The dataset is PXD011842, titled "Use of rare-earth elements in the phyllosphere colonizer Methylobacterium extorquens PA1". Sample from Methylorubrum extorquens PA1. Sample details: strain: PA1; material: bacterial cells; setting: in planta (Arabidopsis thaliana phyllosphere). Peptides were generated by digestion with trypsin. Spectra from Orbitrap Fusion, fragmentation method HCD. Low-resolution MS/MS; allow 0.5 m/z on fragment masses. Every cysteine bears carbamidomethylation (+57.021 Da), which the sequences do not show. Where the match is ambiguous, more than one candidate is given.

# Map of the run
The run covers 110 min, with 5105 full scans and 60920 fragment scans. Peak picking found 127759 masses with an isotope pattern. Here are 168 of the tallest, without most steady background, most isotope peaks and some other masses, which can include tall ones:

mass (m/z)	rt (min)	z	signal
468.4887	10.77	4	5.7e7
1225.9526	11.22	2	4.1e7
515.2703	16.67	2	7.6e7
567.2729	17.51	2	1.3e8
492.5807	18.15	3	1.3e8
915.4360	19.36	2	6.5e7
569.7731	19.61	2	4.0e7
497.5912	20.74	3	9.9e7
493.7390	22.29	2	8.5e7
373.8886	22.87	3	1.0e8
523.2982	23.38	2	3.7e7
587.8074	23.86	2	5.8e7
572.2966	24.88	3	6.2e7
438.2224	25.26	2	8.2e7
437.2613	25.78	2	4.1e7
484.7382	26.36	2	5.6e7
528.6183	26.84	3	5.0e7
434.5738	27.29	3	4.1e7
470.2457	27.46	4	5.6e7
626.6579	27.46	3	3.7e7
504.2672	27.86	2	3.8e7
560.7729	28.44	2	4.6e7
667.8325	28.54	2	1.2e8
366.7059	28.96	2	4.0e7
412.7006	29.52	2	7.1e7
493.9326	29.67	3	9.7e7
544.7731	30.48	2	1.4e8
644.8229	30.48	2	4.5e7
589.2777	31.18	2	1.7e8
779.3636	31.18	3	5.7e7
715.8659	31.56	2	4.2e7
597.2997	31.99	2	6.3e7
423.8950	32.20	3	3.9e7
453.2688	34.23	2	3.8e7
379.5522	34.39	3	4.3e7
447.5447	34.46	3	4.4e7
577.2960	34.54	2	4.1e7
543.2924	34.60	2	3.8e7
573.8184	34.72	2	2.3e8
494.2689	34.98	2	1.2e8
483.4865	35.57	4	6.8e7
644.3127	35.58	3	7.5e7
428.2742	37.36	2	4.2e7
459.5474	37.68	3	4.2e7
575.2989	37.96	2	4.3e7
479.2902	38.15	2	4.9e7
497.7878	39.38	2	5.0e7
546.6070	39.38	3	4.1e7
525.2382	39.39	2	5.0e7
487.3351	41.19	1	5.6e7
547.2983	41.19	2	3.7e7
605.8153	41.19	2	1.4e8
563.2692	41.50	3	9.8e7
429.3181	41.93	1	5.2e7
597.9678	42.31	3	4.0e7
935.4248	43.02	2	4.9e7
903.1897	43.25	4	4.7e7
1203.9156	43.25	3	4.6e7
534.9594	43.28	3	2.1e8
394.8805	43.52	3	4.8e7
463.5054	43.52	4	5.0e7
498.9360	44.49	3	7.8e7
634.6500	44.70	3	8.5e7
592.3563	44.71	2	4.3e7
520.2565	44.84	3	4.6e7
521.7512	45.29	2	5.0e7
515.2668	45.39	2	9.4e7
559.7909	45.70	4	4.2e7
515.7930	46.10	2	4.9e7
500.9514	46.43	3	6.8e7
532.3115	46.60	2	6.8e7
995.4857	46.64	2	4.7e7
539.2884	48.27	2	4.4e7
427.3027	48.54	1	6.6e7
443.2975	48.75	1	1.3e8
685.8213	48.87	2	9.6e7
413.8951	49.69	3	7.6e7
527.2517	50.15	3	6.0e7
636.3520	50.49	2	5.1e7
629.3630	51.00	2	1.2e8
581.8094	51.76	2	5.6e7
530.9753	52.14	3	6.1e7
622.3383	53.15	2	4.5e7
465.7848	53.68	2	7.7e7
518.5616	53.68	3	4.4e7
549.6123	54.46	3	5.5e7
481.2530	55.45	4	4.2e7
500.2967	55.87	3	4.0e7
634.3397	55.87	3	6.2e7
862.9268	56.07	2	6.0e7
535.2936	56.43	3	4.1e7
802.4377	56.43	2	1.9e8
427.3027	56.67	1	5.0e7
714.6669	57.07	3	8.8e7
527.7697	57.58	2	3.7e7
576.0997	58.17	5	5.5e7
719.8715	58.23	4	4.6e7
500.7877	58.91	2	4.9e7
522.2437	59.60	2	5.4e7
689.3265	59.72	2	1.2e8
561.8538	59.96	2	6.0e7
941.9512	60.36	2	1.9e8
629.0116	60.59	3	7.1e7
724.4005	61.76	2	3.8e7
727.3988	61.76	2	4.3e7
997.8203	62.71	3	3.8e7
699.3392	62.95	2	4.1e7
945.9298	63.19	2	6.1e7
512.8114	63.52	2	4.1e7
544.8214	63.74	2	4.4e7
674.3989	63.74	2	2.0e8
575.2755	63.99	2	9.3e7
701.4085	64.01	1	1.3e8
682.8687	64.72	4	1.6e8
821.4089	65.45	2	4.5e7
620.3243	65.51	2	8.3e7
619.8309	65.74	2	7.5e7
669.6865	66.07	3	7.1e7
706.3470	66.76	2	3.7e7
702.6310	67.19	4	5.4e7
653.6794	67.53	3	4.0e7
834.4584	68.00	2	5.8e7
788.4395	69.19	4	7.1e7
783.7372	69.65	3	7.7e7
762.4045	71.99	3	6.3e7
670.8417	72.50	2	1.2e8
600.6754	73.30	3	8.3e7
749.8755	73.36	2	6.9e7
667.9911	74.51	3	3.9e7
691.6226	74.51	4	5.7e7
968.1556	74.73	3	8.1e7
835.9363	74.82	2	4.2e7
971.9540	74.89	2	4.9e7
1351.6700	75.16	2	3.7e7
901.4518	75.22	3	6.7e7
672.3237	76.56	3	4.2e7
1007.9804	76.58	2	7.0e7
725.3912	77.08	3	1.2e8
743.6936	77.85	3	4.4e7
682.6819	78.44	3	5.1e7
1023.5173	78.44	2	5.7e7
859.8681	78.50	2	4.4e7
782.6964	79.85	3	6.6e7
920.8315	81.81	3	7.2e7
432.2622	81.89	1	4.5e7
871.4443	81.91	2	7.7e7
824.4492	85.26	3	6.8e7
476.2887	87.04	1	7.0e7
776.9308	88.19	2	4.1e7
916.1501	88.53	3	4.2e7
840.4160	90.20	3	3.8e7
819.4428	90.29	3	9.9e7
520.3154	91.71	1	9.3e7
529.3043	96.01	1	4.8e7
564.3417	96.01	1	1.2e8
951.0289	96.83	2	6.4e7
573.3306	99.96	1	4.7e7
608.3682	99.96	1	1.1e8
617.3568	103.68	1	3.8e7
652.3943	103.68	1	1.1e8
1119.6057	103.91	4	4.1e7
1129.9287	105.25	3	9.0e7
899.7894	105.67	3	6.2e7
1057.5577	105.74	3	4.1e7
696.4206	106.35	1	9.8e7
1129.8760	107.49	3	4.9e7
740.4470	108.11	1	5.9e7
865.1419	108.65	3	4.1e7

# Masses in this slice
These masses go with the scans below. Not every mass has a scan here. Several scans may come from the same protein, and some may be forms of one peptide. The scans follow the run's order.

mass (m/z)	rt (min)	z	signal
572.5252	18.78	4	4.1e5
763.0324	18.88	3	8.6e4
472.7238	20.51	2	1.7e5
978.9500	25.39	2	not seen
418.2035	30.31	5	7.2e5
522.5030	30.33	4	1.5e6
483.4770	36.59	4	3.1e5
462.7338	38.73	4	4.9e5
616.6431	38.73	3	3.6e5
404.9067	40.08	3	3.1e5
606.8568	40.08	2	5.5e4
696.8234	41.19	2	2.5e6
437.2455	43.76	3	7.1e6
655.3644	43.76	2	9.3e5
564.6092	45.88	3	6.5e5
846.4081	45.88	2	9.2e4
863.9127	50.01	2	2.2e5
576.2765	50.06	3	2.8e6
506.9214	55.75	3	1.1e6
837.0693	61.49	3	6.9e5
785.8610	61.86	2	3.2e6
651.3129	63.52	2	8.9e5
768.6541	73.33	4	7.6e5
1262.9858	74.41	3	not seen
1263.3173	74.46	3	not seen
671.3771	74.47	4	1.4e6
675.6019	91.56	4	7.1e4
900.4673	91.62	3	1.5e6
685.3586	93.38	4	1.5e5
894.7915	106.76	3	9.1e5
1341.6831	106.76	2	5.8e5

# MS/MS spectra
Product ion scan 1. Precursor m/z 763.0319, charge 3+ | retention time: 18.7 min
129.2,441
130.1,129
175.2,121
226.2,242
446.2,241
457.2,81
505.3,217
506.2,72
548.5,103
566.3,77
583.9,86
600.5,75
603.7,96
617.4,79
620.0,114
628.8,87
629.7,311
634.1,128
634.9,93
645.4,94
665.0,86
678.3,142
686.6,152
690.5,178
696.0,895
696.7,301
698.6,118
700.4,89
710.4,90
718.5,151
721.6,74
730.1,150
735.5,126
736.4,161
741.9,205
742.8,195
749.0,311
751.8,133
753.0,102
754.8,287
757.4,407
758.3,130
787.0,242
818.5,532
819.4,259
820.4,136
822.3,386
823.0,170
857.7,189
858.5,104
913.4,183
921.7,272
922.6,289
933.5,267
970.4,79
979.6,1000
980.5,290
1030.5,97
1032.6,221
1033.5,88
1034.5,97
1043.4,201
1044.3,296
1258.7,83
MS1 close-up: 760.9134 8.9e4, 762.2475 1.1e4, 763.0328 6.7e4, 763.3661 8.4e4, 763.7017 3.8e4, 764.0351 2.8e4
Fragment matches:
y1 +R 175.2
y4 +ESN 505.3
y6 +TD 721.6
y7 +P 818.5
y8 +D 933.5
y9 +V 1032.6
y11²⁺ +PK 629.7
y12²⁺ +N 686.6
y15²⁺ +AAE 822.3
y15³⁺ 548.5
y16²⁺ +A 857.7
y17²⁺ +Q 921.7
y19²⁺ +KD 1043.4
y19³⁺ 696.0
b4 446.2
b6 +QA 645.4
b10 1030.5
b12²⁺ +PK 628.8
b14²⁺ +VD 735.5
a6 617.4
precursor-H2O³⁺ 757.4
y4+i 506.2
y7+i 819.4
y9+i 1033.5
Proposed sequence: TTKDQAAAENPKVDPTDESNR, 99%
Source protein: DUF3072 domain-containing protein (BK022_06860, A0A1S1PBB4, Methylorubrum extorquens)

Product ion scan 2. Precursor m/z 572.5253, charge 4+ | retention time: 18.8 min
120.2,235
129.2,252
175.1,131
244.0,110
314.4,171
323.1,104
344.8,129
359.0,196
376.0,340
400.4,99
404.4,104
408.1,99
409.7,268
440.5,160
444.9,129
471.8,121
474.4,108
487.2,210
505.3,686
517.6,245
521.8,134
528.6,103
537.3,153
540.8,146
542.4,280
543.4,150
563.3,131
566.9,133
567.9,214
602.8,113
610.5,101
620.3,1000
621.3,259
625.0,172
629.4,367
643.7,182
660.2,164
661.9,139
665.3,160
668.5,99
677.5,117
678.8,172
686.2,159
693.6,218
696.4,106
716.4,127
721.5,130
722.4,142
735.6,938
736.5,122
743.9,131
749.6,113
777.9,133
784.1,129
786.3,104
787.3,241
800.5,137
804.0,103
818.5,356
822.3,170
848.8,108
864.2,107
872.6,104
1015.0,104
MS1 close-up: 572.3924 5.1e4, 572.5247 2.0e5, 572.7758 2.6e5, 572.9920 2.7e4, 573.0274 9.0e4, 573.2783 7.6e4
The same neutral mass as scan 1, at another charge and at about the same time. Recurring here: scan 1's b14²⁺, y1, y4, y6, y7, y11²⁺, y12²⁺ and y15²⁺.
Fragment matches:
y1 +R 175.1
y3 +SN 376.0
y4 +E 505.3
y5 +D 620.3
y6 +T 721.5
y7 +P 818.5
y11²⁺ 629.4
y12²⁺ +N 686.2
y14²⁺ +AE 786.3
y15²⁺ +A 822.3
b7 716.4
b8 +A 787.3
b14²⁺ 735.6
b15²⁺ +P 784.1
y4-H2O 487.2
y5+i 621.3
Proposed sequence: TTKDQAAAENPKVDPTDESNR, 99%
Source protein: DUF3072 domain-containing protein (BK022_06860, A0A1S1PBB4, Methylorubrum extorquens)

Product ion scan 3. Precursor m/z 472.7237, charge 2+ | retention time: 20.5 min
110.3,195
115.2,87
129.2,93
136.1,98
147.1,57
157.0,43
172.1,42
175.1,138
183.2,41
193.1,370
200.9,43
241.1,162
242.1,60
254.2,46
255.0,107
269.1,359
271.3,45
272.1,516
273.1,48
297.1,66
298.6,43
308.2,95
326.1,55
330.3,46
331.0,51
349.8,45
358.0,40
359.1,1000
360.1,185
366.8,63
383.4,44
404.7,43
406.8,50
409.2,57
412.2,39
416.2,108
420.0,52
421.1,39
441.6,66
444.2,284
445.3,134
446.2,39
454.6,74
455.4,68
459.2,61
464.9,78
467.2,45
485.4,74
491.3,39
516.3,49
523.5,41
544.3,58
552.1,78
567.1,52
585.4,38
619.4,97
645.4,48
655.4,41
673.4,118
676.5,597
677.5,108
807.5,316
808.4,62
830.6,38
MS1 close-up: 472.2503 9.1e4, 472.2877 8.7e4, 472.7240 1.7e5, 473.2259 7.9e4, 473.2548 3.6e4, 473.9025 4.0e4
Fragment matches:
y1 +R 175.1
y2 +P 272.1
y5 +FAE 619.4
y6 +G 676.5
y7 +M 807.5
b2 +HM 269.1
b3 +G 326.1
b5 +FA 544.3
b6 +E 673.4
y2-H2O 254.2
b3-H2O 308.2
b6-H2O 655.4
a2 241.1
y6+i 677.5
y7+i 808.4
Proposed sequence: HMGFAEPR, 99%
Source protein: Holliday junction branch migration complex subunit RuvB (ruvB, A0A1S1P2T6, Methylorubrum extorquens)

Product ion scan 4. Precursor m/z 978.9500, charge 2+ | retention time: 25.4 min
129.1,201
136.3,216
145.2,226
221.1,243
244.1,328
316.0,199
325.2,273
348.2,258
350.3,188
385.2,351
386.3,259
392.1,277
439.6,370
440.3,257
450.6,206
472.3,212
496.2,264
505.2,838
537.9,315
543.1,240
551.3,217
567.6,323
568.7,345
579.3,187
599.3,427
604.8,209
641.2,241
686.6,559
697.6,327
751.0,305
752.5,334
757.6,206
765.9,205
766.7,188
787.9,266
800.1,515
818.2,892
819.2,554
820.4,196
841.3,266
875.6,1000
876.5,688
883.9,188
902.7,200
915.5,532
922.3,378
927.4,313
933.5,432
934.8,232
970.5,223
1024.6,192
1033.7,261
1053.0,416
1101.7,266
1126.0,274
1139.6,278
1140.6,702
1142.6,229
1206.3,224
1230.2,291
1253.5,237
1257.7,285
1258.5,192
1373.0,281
Against scan 2, the neutral mass is about 330.19 Da lighter. The peaks in common include scan 2's y4, y7 and y12²⁺.
Fragment matches:
y4 505.2
y7 +PTD 818.2
y8 +D 933.5
y11 +PKV 1257.7
y12²⁺ +N 686.6
y13²⁺ +E 751.0
b2 +DQ 244.1
b10 1024.6
b11 +D 1139.6
y10-H2O 1142.6
b5-NH3 440.3
y7+i 819.2
Proposed sequence: DQAAAENPKVDPTDESNR, 90%
Source protein: DUF3072 domain-containing protein (BK022_06860, A0A1S1PBB4, Methylorubrum extorquens)

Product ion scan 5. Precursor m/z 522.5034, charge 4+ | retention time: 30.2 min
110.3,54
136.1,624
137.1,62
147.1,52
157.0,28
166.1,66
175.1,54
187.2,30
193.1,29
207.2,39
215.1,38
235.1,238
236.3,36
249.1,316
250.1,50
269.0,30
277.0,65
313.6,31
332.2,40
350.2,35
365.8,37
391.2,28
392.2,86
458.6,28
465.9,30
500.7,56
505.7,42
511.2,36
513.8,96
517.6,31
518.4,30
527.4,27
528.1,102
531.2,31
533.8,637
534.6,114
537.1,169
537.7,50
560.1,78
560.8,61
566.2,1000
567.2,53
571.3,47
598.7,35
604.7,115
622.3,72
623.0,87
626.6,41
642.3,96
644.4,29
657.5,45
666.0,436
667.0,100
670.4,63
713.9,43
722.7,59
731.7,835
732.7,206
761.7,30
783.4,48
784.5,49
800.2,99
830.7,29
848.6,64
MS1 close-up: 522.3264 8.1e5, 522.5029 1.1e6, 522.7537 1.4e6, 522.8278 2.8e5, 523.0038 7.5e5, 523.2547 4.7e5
Fragment matches:
y1 +R 175.1
y5 644.4
y11²⁺ 622.3
y12²⁺ +S 666.0
y13²⁺ +M 731.7
y14²⁺ +H 800.2
y14³⁺ 533.8
y15²⁺ +P 848.6
y15³⁺ 566.2
y16³⁺ +D 604.7
y17³⁺ +L 642.3
b2 +YL 277.0
b3 +D 392.2
y4-H2O 527.4
a2 249.1
imm(Y) 136.1
Proposed sequence: YLDPHMSGSCTGHVTLRR, 99%
Source protein: Ribosome hibernation promoting factor (raiA, A0A1S1P060, Methylorubrum extorquens)

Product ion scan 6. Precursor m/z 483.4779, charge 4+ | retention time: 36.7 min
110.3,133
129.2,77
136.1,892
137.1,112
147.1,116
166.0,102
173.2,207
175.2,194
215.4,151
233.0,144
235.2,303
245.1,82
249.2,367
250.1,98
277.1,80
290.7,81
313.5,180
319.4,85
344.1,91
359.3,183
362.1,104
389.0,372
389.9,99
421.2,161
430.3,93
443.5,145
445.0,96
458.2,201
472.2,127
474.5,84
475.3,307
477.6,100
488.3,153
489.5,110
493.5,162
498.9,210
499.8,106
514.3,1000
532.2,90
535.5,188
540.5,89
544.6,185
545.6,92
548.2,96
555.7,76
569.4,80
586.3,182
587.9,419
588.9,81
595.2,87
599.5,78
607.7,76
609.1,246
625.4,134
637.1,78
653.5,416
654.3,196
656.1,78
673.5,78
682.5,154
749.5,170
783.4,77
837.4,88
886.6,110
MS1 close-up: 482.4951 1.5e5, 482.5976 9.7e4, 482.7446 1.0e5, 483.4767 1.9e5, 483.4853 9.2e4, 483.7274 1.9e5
Relative to scan 5, this peptide measures about 156.10 Da lighter. Shared peaks include that scan's b2 and y1. Moved by the same mass, divided by the ion's charge: that scan's y5 to 488.3 (y4 here), y11²⁺ to 544.6 (y10²⁺ here), y12²⁺ to 587.9 (y11²⁺ here), y13²⁺ to 653.5 (y12²⁺ here), y15³⁺ to 514.3 (y14³⁺ here).
Fragment matches:
y1 +R 175.2
y3 +TL 389.0
y4 +V 488.3
y6 +GH 682.5
y7 +T 783.4
y10²⁺ +GSC 544.6
y11²⁺ +S 587.9
y12²⁺ +M 653.5
y14³⁺ +PH 514.3
b2 +YL 277.1
a2 249.2
y5 or b11²⁺ 625.4
imm(H) 110.3
imm(Y) 136.1
y3+i 389.9
Proposed sequence: YLDPHMSGSCTGHVTLR, 99%
Source protein: Ribosome hibernation promoting factor (raiA, A0A1S1P060, Methylorubrum extorquens)

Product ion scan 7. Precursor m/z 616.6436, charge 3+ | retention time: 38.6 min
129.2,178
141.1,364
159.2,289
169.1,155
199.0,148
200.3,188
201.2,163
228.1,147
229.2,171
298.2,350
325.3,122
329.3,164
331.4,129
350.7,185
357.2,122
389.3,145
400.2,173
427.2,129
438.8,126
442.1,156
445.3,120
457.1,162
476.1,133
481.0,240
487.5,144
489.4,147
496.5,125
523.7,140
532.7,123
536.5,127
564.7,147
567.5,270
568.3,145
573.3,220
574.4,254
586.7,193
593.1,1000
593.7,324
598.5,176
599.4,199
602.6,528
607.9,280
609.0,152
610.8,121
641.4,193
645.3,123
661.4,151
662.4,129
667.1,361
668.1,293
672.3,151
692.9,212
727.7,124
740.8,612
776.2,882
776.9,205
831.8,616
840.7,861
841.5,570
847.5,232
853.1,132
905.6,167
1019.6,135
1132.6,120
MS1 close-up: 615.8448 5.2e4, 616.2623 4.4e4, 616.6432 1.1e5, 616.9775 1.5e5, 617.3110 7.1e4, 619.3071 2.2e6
Fragment matches:
y6 661.4
y6²⁺ 331.4
y10 1132.6
y11²⁺ +A 602.6
y12²⁺ +E 667.1
y13²⁺ +F 740.8
y14²⁺ +A 776.2
y15²⁺ +E 840.7
y16³⁺ +P 593.1
b2 +AP 169.1
b3 +E 298.2
b6 +AFE 645.3
y5-NH3 573.3
a2 141.1
precursor-H2O³⁺ 610.8
Proposed sequence: APEAFEADLDKAEASKR, 99%
Source protein: DUF3072 domain-containing protein (BK022_06860, A0A1S1PBB4, Methylorubrum extorquens)

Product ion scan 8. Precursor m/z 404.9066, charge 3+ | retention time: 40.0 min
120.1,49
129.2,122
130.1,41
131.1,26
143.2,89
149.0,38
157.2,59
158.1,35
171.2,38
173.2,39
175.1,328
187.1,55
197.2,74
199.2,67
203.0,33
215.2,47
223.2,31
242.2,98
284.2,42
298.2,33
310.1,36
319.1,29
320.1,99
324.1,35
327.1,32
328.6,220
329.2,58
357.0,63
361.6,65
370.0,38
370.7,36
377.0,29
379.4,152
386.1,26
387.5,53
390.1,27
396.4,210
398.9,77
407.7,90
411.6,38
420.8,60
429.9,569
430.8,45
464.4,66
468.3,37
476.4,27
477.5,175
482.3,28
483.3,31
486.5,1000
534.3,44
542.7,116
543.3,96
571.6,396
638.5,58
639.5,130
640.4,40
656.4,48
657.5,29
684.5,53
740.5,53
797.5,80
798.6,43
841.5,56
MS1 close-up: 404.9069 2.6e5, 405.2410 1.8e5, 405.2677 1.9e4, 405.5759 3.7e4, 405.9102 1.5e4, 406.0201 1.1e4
Fragment matches:
y1 +R 175.1
y5 656.4
y5²⁺ 328.6
y6²⁺ +T 379.4
y7²⁺ +T 429.9
y8²⁺ +L 486.5
y9²⁺ +L 542.7
y10²⁺ +G 571.6
b2 +AG 129.2
b3 +L 242.2
y5-NH3 639.5
y8-H2O²⁺ 477.5
y5-H2O²⁺ or y5-NH3²⁺ 320.1
y5-NH3+i 640.4
Proposed sequence: AGLLTTPLRDR, 99%
Source protein: Holliday junction branch migration complex subunit RuvB (ruvB, A0A1S1P2T6, Methylorubrum extorquens)

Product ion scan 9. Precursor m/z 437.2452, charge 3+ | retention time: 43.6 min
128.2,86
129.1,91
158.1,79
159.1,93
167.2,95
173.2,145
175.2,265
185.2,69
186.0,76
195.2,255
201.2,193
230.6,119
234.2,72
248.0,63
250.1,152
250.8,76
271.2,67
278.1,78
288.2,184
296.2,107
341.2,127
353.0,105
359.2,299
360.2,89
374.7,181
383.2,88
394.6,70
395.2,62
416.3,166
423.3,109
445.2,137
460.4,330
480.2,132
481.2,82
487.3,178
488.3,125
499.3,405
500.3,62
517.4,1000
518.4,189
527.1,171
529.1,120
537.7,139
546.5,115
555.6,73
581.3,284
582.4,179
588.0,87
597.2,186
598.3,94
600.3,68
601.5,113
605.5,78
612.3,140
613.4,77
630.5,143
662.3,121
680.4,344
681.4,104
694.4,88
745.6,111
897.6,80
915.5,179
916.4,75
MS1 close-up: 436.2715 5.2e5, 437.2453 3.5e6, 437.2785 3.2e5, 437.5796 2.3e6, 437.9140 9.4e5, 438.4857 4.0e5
Fragment matches:
y1 +R 175.2
y2 +L 288.2
y3 +A 359.2
y4 +T 460.4
y5 +G 517.4
y6 +L 630.5
y7 +D 745.6
y9 +GL 915.5
y10²⁺ +H 527.1
y11²⁺ +G 555.6
b2 +VT 201.2
b4 +GH 395.2
b7 +GLD 680.4
y1-NH3 158.1
y2-NH3 271.2
y5-H2O 499.3
y9-H2O 897.6
a2 173.2
y3+i 360.2
y5+i 518.4
b7+i 681.4
y9+i 916.4
Proposed sequence: VTGHGLDLGTALR, 99%
Source protein: Ribosome hibernation promoting factor (raiA, A0A1S1P060, Methylorubrum extorquens)

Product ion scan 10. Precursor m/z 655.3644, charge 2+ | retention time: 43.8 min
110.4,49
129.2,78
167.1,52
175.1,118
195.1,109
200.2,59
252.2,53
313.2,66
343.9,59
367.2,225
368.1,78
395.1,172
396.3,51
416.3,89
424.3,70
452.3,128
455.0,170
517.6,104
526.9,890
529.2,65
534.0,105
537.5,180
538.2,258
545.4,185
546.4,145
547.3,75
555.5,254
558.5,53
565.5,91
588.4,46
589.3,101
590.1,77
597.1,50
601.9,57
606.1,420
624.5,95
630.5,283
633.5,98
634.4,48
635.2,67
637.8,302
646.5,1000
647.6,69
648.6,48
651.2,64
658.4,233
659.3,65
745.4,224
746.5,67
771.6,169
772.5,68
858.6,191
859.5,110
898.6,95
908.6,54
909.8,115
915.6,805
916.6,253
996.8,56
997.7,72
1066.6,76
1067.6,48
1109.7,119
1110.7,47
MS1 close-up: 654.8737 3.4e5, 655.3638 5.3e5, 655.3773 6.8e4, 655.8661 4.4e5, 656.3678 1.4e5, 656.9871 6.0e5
Same neutral mass as scan 9, at another charge and at about the same time. Recurring here: that scan's y1, y6, y7, y9, y10²⁺ and y11²⁺.
Fragment matches:
y1 +R 175.1
y6 630.5
y7 +D 745.4
y8 +L 858.6
y9 +G 915.6
y10²⁺ +H 526.9
y11 +G 1109.7
y11²⁺ 555.5
y12²⁺ +T 606.1
b5 452.3
b6 +L 565.5
y9-NH3 898.6
a4 367.2
a5 424.3
precursor-H2O²⁺ 646.5
y7+i 746.5
y8+i 859.5
y9+i 916.6
y11+i 1110.7
Proposed sequence: VTGHGLDLGTALR, 99%
Source protein: Ribosome hibernation promoting factor (raiA, A0A1S1P060, Methylorubrum extorquens)

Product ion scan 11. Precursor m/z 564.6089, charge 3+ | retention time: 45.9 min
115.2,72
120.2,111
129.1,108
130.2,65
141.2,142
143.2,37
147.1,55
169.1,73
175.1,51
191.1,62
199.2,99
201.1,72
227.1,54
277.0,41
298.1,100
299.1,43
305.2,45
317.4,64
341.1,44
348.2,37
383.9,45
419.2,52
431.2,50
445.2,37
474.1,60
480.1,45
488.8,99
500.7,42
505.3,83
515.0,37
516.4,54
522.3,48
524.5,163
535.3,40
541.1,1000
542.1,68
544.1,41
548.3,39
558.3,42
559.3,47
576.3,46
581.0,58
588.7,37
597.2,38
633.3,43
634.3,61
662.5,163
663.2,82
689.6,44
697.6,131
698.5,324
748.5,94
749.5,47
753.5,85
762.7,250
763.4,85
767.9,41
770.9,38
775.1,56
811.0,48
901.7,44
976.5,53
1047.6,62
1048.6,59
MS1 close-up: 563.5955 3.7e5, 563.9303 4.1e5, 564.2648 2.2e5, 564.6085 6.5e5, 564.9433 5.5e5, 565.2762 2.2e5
Against scan 7, this peptide measures about 156.10 Da lighter. Shared peaks include scan 7's b2 and b3. Shifted by that mass, divided by the ion's charge: that scan's y6 to 505.3 (y5 here), y10 to 976.5 (y9 here), y11²⁺ to 524.5 (y10²⁺ here), y13²⁺ to 662.5 (y12²⁺ here), y14²⁺ to 697.6 (y13²⁺ here).
Fragment matches:
y1 +K 147.1
y3 +AS 305.2
y5 +AE 505.3
y6 +K 633.3
y7 +D 748.5
y8²⁺ +L 431.2
y9 +D 976.5
y9²⁺ 488.8
y10 +A 1047.6
y10²⁺ 524.5
y12²⁺ +FE 662.5
y13²⁺ +A 697.6
y14²⁺ +E 762.7
y15²⁺ +P 811.0
y15³⁺ 541.1
b2 +AP 169.1
b3 +E 298.1
b5 +AF 516.4
y1-H2O 129.1
y14-H2O²⁺ 753.5
a2 141.2
imm(F) 120.2
y7+i 749.5
Proposed sequence: APEAFEADLDKAEASK, 99%
Source protein: DUF3072 domain-containing protein (BK022_06860, A0A1S1PBB4, Methylorubrum extorquens)

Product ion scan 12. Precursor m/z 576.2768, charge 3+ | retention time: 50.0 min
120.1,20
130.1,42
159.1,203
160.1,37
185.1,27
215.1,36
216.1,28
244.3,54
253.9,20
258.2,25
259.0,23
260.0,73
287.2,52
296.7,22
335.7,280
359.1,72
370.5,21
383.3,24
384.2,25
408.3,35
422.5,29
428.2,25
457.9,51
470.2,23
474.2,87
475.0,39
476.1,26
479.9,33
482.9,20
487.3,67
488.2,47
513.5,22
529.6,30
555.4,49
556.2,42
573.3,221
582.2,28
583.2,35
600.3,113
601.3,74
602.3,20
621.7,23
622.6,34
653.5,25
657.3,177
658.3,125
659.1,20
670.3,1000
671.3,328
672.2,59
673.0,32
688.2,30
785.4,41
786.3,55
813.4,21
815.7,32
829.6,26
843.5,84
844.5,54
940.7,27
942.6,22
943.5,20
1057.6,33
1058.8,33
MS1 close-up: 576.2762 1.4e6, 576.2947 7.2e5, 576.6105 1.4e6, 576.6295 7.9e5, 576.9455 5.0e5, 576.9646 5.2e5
Fragment matches:
y5 573.3
y5²⁺ 287.2
y6 +P 670.3
y6²⁺ 335.7
y7 +D 785.4
b5 487.3
b6 +I 600.3
b7 +G 657.3
b8 +W 843.5
b9 +V 942.6
b10 +D 1057.6
b5-NH3 470.2
imm(W) 159.1
y6+i 671.3
b8+i 844.5
Proposed sequence: RSDGAIGWVDPPGERD, 99%
Source protein: Ribosome hibernation promoting factor (raiA, A0A1S1P060, Methylorubrum extorquens)

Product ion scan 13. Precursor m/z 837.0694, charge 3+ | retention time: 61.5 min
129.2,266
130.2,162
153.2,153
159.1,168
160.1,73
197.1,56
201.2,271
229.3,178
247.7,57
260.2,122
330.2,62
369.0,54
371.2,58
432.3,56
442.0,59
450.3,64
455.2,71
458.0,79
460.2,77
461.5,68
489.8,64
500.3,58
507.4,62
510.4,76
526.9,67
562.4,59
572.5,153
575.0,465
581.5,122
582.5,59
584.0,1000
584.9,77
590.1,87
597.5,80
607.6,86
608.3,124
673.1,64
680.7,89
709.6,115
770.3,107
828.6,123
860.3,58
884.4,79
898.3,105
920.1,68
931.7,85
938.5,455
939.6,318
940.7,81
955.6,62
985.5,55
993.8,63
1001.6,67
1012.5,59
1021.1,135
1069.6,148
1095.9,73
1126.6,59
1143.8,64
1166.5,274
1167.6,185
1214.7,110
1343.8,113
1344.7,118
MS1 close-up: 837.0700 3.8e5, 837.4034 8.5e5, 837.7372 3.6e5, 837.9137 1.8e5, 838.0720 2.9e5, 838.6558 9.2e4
Fragment matches:
y2 +LK 260.2
y4 +SY 510.4
y5 +A 581.5
y6 +Q 709.6
y9 +TGA 938.5
y10 +M 1069.6
y11 +P 1166.5
y11²⁺ 584.0
b7 884.4
b8 +T 985.5
b10 +TG 1143.8
b10²⁺ 572.5
b11 +A 1214.7
b11²⁺ 608.3
b12 +E 1343.8
y1-H2O 129.2
y11-H2O²⁺ 575.0
b10-NH3 1126.6
imm(W) 159.1
y5+i 582.5
y9+i 939.6
y11+i 1167.6
b12+i 1344.7
Proposed sequence: IKDPDEWTTGAEPMTGAQASYLK, 99%
Source protein: DUF3072 domain-containing protein (BK022_06860, A0A1S1PBB4, Methylorubrum extorquens)

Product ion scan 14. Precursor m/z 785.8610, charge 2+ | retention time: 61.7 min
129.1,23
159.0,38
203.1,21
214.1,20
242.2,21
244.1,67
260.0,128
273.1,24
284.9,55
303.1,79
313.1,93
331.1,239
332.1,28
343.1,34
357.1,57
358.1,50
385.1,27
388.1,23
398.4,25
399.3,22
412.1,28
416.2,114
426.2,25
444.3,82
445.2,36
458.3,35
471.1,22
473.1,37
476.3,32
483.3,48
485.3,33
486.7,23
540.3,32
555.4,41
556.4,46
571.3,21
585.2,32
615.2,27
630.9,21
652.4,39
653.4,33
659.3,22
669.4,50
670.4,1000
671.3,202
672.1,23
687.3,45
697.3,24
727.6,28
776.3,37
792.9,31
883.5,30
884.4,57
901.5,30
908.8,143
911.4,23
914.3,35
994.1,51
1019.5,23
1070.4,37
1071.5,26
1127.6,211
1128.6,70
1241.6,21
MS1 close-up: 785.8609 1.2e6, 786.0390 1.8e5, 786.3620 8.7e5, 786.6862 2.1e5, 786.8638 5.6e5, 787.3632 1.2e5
Relative to scan 12, this peptide measures about 156.10 Da lighter. Shared peaks include that scan's y6. Shifted by that mass: that scan's b5 to 331.1 (b4 here), b6 to 444.3 (b5 here), b8 to 687.3 (b7 here), b10 to 901.5 (b9 here).
Fragment matches:
y4 476.3
y6 +PP 670.4
y8 +VD 884.4
y10 +GW 1127.6
b2 +SD 203.1
b3 +G 260.0
b4 +A 331.1
b5 +I 444.3
b7 +GW 687.3
b9 +VD 901.5
y2-NH3 273.1
y4-H2O 458.3
y6-H2O 652.4
b3-H2O 242.2
b4-H2O 313.1
b5-H2O 426.2
b6-H2O 483.3
b9-H2O 883.5
a4 303.1
a5 416.2
a7 659.3
imm(W) 159.0
y6+i 671.3
y10+i 1128.6
Proposed sequence: SDGAIGWVDPPGERD, 99%
Source protein: Ribosome hibernation promoting factor (raiA, A0A1S1P060, Methylorubrum extorquens)

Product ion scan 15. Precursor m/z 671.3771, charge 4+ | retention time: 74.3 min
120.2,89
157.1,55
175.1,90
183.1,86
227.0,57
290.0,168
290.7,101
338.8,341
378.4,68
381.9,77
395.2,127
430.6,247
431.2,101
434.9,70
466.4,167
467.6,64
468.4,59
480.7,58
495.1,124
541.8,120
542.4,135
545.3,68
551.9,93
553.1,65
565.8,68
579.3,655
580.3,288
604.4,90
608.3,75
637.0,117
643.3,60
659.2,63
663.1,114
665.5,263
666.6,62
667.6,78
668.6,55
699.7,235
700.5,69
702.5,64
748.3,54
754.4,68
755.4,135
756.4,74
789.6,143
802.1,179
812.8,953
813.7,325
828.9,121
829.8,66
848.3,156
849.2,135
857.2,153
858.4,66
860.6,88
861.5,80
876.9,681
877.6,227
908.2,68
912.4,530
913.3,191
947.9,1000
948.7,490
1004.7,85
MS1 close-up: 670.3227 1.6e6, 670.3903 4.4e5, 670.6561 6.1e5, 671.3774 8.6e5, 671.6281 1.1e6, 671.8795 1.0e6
Fragment matches: none
Proposed sequence: no peptide assigned

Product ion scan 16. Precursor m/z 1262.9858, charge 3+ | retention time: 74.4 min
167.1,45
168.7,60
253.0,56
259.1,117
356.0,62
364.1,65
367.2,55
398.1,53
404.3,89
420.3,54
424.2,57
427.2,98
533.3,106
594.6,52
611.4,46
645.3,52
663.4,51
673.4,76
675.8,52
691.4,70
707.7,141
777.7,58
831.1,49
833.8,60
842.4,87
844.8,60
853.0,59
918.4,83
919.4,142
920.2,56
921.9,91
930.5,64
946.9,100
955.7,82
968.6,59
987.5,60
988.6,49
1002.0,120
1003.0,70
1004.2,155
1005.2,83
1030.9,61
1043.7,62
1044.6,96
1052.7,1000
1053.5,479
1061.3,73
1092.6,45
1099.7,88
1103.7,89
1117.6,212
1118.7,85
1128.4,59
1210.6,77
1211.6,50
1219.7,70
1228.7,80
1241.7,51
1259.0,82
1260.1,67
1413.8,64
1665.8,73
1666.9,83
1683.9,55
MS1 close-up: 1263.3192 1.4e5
Fragment matches:
y4 404.3
y9 919.4
y11 +PT 1117.6
y14 +PAQ 1413.8
y14²⁺ 707.7
y19²⁺ 955.7
y20²⁺ +P 1004.2
y21²⁺ +P 1052.7
b4 427.2
b6 +LA 611.4
b15 1683.9
b15²⁺ 842.4
b11-H2O 1210.6
b15-H2O 1665.8
y19-H2O²⁺ or y19-NH3²⁺ 946.9
b20-H2O²⁺ or y11-H2O 1099.7
b15-NH3 or y17-H2O 1666.9
y11+i 1118.7
Proposed sequence: VQQALAYTSEHLQLTPPPQIGTPAQPTPASEMGTVK, 90%
Source protein: Probable malate:quinone oxidoreductase (mqo, A0A2N9AV24, Methylorubrum extorquens)

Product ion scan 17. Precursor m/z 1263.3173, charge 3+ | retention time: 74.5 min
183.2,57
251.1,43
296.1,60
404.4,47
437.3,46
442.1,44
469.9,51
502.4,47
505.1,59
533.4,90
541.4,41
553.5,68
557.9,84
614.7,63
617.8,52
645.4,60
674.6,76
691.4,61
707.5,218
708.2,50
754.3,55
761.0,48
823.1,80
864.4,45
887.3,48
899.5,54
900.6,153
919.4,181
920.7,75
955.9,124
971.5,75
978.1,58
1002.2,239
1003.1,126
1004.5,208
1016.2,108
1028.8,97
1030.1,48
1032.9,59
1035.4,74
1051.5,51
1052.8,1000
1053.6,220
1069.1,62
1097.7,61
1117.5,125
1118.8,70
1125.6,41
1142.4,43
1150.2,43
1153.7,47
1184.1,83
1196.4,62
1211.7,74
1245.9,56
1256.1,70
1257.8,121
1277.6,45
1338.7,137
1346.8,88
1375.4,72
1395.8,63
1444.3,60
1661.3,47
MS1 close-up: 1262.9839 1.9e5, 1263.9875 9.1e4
Fragment matches:
y4 404.4
y9 919.4
y11 +PT 1117.5
y14²⁺ +PAQ 707.5
y19²⁺ 955.9
y20²⁺ +P 1004.5
y21²⁺ +P 1052.8
y14-H2O 1395.8
b11-NH3 1211.7
b26-H2O²⁺ 1375.4
Proposed sequence: VQQALAYTSEHLQLTPPPQIGTPAQPTPASEMGTVK at M+1, 45%
Source protein: Probable malate:quinone oxidoreductase (mqo, A0A2N9AV24, Methylorubrum extorquens), if the peptide is right

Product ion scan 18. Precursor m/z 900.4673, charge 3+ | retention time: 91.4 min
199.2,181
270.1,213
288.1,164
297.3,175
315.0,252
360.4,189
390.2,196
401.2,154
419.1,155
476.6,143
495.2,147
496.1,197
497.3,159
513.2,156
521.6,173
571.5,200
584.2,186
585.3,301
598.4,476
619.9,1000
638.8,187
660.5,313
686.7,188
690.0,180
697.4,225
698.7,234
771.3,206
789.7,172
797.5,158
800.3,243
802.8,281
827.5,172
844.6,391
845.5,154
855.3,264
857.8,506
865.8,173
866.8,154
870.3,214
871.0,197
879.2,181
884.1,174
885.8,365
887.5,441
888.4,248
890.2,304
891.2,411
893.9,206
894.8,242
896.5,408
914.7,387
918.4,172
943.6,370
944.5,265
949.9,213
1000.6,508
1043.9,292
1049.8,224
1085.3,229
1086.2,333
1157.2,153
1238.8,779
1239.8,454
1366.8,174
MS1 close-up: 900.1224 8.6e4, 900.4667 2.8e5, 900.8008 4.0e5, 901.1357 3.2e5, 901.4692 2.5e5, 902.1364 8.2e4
Fragment matches:
y4 390.2
y6 +HA 598.4
y7 +V 697.4
y8 +F 844.6
y9 +V 943.6
y11²⁺ +VV 571.5
y12 +P 1238.8
y12²⁺ 619.9
y14 +GA 1366.8
y16²⁺ +MT 800.3
y17²⁺ +D 857.8
y19²⁺ +AL 949.9
y21²⁺ +VT 1049.8
y22²⁺ +A 1085.3
b3 +QSV 315.0
b18²⁺ 879.2
y8-NH3 827.5
b2-NH3 199.2
b3-H2O 297.3
b5-H2O 513.2
b6-H2O 584.2
b6-NH3 585.3
b18-H2O²⁺ 870.3
precursor-H2O³⁺ 894.8
y8+i 845.5
y9+i 944.5
y12+i 1239.8
Proposed sequence: QSVSEAVTALDMTGAPVVVFVHAGTGR, 99%
Source protein: Ribosome hibernation promoting factor (raiA, A0A1S1P060, Methylorubrum extorquens)

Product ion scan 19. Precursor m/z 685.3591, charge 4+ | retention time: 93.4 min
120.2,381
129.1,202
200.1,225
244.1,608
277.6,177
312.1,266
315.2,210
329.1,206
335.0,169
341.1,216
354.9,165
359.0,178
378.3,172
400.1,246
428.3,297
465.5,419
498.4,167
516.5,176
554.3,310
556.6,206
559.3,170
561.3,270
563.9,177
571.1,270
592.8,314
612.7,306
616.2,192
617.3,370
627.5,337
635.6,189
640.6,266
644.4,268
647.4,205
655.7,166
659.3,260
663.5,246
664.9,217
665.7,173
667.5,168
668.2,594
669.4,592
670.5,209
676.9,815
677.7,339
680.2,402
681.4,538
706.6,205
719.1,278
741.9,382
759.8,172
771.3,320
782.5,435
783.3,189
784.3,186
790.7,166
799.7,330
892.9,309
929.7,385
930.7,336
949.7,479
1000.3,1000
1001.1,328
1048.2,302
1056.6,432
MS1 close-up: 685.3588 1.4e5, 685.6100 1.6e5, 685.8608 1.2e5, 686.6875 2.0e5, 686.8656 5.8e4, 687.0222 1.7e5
Fragment matches:
y2 +HR 312.1
y4 +EI 554.3
y6 +ID 782.5
y7 +F 929.7
y7²⁺ 465.5
y14²⁺ 892.9
y15²⁺ +N 949.7
y16²⁺ +T 1000.3
y17²⁺ +L 1056.6
b2 +AG 129.1
b3 +D 244.1
b5 +LA 428.3
b7 +AQ 627.5
b14²⁺ 741.9
b15²⁺ +D 799.7
y12²⁺ or y19³⁺ 771.3
imm(F) 120.2
y6+i 783.3
Proposed sequence: AGDLAAQLTNLEERDVLFIDEIHR, 99%
Source protein: Holliday junction branch migration complex subunit RuvB (ruvB, A0A1S1P2T6, Methylorubrum extorquens)

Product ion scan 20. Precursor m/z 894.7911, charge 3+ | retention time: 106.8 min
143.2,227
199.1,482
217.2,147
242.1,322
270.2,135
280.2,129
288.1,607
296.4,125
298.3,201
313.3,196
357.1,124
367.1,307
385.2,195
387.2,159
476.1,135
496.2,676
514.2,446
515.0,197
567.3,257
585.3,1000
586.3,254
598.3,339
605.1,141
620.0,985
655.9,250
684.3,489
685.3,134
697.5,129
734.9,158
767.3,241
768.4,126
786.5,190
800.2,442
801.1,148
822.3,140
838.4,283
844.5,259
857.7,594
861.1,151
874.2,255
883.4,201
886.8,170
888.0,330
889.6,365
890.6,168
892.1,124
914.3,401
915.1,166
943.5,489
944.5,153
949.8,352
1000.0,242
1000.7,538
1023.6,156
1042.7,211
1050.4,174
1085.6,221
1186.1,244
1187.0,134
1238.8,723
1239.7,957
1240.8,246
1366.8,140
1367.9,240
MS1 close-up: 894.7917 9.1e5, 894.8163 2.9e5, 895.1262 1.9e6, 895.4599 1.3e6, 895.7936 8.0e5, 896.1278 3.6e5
Against scan 18, the neutral mass is about 17.03 Da lighter. Recurring here: that scan's y8, y9, y12, y12²⁺, y14, y16²⁺, y17²⁺ and y19²⁺. Moved by the same mass: that scan's b3 to 298.3.
Fragment matches:
y6 598.3
y7 +V 697.5
y8 +F 844.5
y9 +V 943.5
y10 +V 1042.7
y12 +PV 1238.8
y12²⁺ 620.0
y14 +GA 1366.8
y15²⁺ +T 734.9
y16²⁺ +M 800.2
y17²⁺ +D 857.7
y18²⁺ +L 914.3
y19²⁺ +A 949.8
y20²⁺ +T 1000.0
b2 +[Gln->pyro-Glu]-QS 199.1
b3 +V 298.3
b4 +S 385.2
b5 +E 514.2
b6 +A 585.3
b7 +V 684.3
b3-H2O 280.2
b4-H2O 367.1
b5-H2O 496.2
b6-H2O 567.3
b8-H2O 767.3
b9-H2O 838.4
a3 270.2
a4 357.1
b5+i 515.0
b6+i 586.3
b7+i 685.3
b8-H2O+i 768.4
y9+i 944.5
Proposed sequence: [Gln->pyro-Glu]-QSVSEAVTALDMTGAPVVVFVHAGTGR, 99%
Source protein: Ribosome hibernation promoting factor (raiA, A0A1S1P060, Methylorubrum extorquens)

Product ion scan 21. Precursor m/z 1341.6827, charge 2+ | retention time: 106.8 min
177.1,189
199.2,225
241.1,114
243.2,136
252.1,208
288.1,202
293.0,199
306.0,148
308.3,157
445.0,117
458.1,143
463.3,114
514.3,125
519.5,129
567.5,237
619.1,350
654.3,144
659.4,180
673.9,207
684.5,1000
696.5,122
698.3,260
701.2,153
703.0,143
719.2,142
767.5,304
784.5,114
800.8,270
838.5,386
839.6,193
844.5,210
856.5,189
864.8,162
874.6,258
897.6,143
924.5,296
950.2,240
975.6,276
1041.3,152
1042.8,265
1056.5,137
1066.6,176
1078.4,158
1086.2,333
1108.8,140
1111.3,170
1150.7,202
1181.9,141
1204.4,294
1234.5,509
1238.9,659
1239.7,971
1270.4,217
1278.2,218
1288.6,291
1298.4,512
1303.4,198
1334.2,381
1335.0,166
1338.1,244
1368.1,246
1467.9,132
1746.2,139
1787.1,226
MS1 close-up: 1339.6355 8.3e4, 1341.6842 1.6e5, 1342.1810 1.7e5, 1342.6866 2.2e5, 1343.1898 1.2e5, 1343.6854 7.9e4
The same neutral mass as scan 20, at another charge and at about the same time. Recurring here: that scan's b2, b5, b7, y8, y10 and y12.
Fragment matches:
y8 844.5
y10 +VV 1042.8
y12 +PV 1238.9
y15 +TGA 1467.9
b2 +[Gln->pyro-Glu]-QS 199.2
b5 +VSE 514.3
b7 +AV 684.5
b9 +TA 856.5
b6-H2O 567.5
b8-H2O 767.5
b9-H2O 838.5
b11-H2O 1066.6
a11 1056.5
Proposed sequence: [Gln->pyro-Glu]-QSVSEAVTALDMTGAPVVVFVHAGTGR, 90%
Source protein: Ribosome hibernation promoting factor (raiA, A0A1S1P060, Methylorubrum extorquens)

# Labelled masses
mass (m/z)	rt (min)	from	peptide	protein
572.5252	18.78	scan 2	TTKDQAAAENPKVDPTDESNR	DUF3072 domain-containing protein (A0A1S1PBB4)
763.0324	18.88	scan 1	TTKDQAAAENPKVDPTDESNR	DUF3072 domain-containing protein (A0A1S1PBB4)
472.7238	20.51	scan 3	HMGFAEPR	ruvB
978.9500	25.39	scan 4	DQAAAENPKVDPTDESNR	DUF3072 domain-containing protein (A0A1S1PBB4)
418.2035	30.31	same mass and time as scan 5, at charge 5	YLDPHMSGSCTGHVTLRR	raiA
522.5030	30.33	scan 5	YLDPHMSGSCTGHVTLRR	raiA
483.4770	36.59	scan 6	YLDPHMSGSCTGHVTLR	raiA
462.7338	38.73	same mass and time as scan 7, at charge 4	APEAFEADLDKAEASKR	DUF3072 domain-containing protein (A0A1S1PBB4)
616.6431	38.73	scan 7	APEAFEADLDKAEASKR	DUF3072 domain-containing protein (A0A1S1PBB4)
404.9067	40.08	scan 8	AGLLTTPLRDR	ruvB
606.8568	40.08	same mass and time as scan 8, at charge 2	AGLLTTPLRDR	ruvB
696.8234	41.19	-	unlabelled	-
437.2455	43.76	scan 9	VTGHGLDLGTALR	raiA
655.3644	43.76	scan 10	VTGHGLDLGTALR	raiA
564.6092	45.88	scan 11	APEAFEADLDKAEASK	DUF3072 domain-containing protein (A0A1S1PBB4)
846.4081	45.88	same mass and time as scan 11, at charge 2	APEAFEADLDKAEASK	DUF3072 domain-containing protein (A0A1S1PBB4)
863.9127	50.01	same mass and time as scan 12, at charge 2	RSDGAIGWVDPPGERD	raiA
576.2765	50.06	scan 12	RSDGAIGWVDPPGERD	raiA
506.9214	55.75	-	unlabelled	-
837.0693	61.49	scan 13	IKDPDEWTTGAEPMTGAQASYLK	DUF3072 domain-containing protein (A0A1S1PBB4)
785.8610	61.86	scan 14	SDGAIGWVDPPGERD	raiA
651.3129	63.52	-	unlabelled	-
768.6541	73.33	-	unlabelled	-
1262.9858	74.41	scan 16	VQQALAYTSEHLQLTPPPQIGTPAQPTPASEMGTVK	mqo
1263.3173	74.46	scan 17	VQQALAYTSEHLQLTPPPQIGTPAQPTPASEMGTVK at M+1 (only a guess)	mqo, if the peptide is right
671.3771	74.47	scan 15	unlabelled	-
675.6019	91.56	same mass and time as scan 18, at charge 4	QSVSEAVTALDMTGAPVVVFVHAGTGR	raiA
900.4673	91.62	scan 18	QSVSEAVTALDMTGAPVVVFVHAGTGR	raiA
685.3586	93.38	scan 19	AGDLAAQLTNLEERDVLFIDEIHR	ruvB
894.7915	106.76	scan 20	[Gln->pyro-Glu]-QSVSEAVTALDMTGAPVVVFVHAGTGR	raiA
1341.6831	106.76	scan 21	[Gln->pyro-Glu]-QSVSEAVTALDMTGAPVVVFVHAGTGR	raiA

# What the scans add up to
- Scans 1, 2, 4, 7, 11 and 13: 5 peptides of DUF3072 domain-containing protein (BK022_06860, A0A1S1PBB4, Methylorubrum extorquens). These scans cover residues 9-52 and 60-76 of its 87 residues.
- Scans 3, 8 and 19: 3 peptides of Holliday junction branch migration complex subunit RuvB (ruvB, A0A1S1P2T6, Methylorubrum extorquens). These scans cover residues 98-121, 168-178 and 331-338 of its 356 residues.
- Scans 5, 6, 9, 10, 12, 14, 18, 20 and 21: 6 peptides of Ribosome hibernation promoting factor (raiA, A0A1S1P060, Methylorubrum extorquens). These scans cover residues 6-18, 32-49, 154-180 and 187-202 of its 202 residues.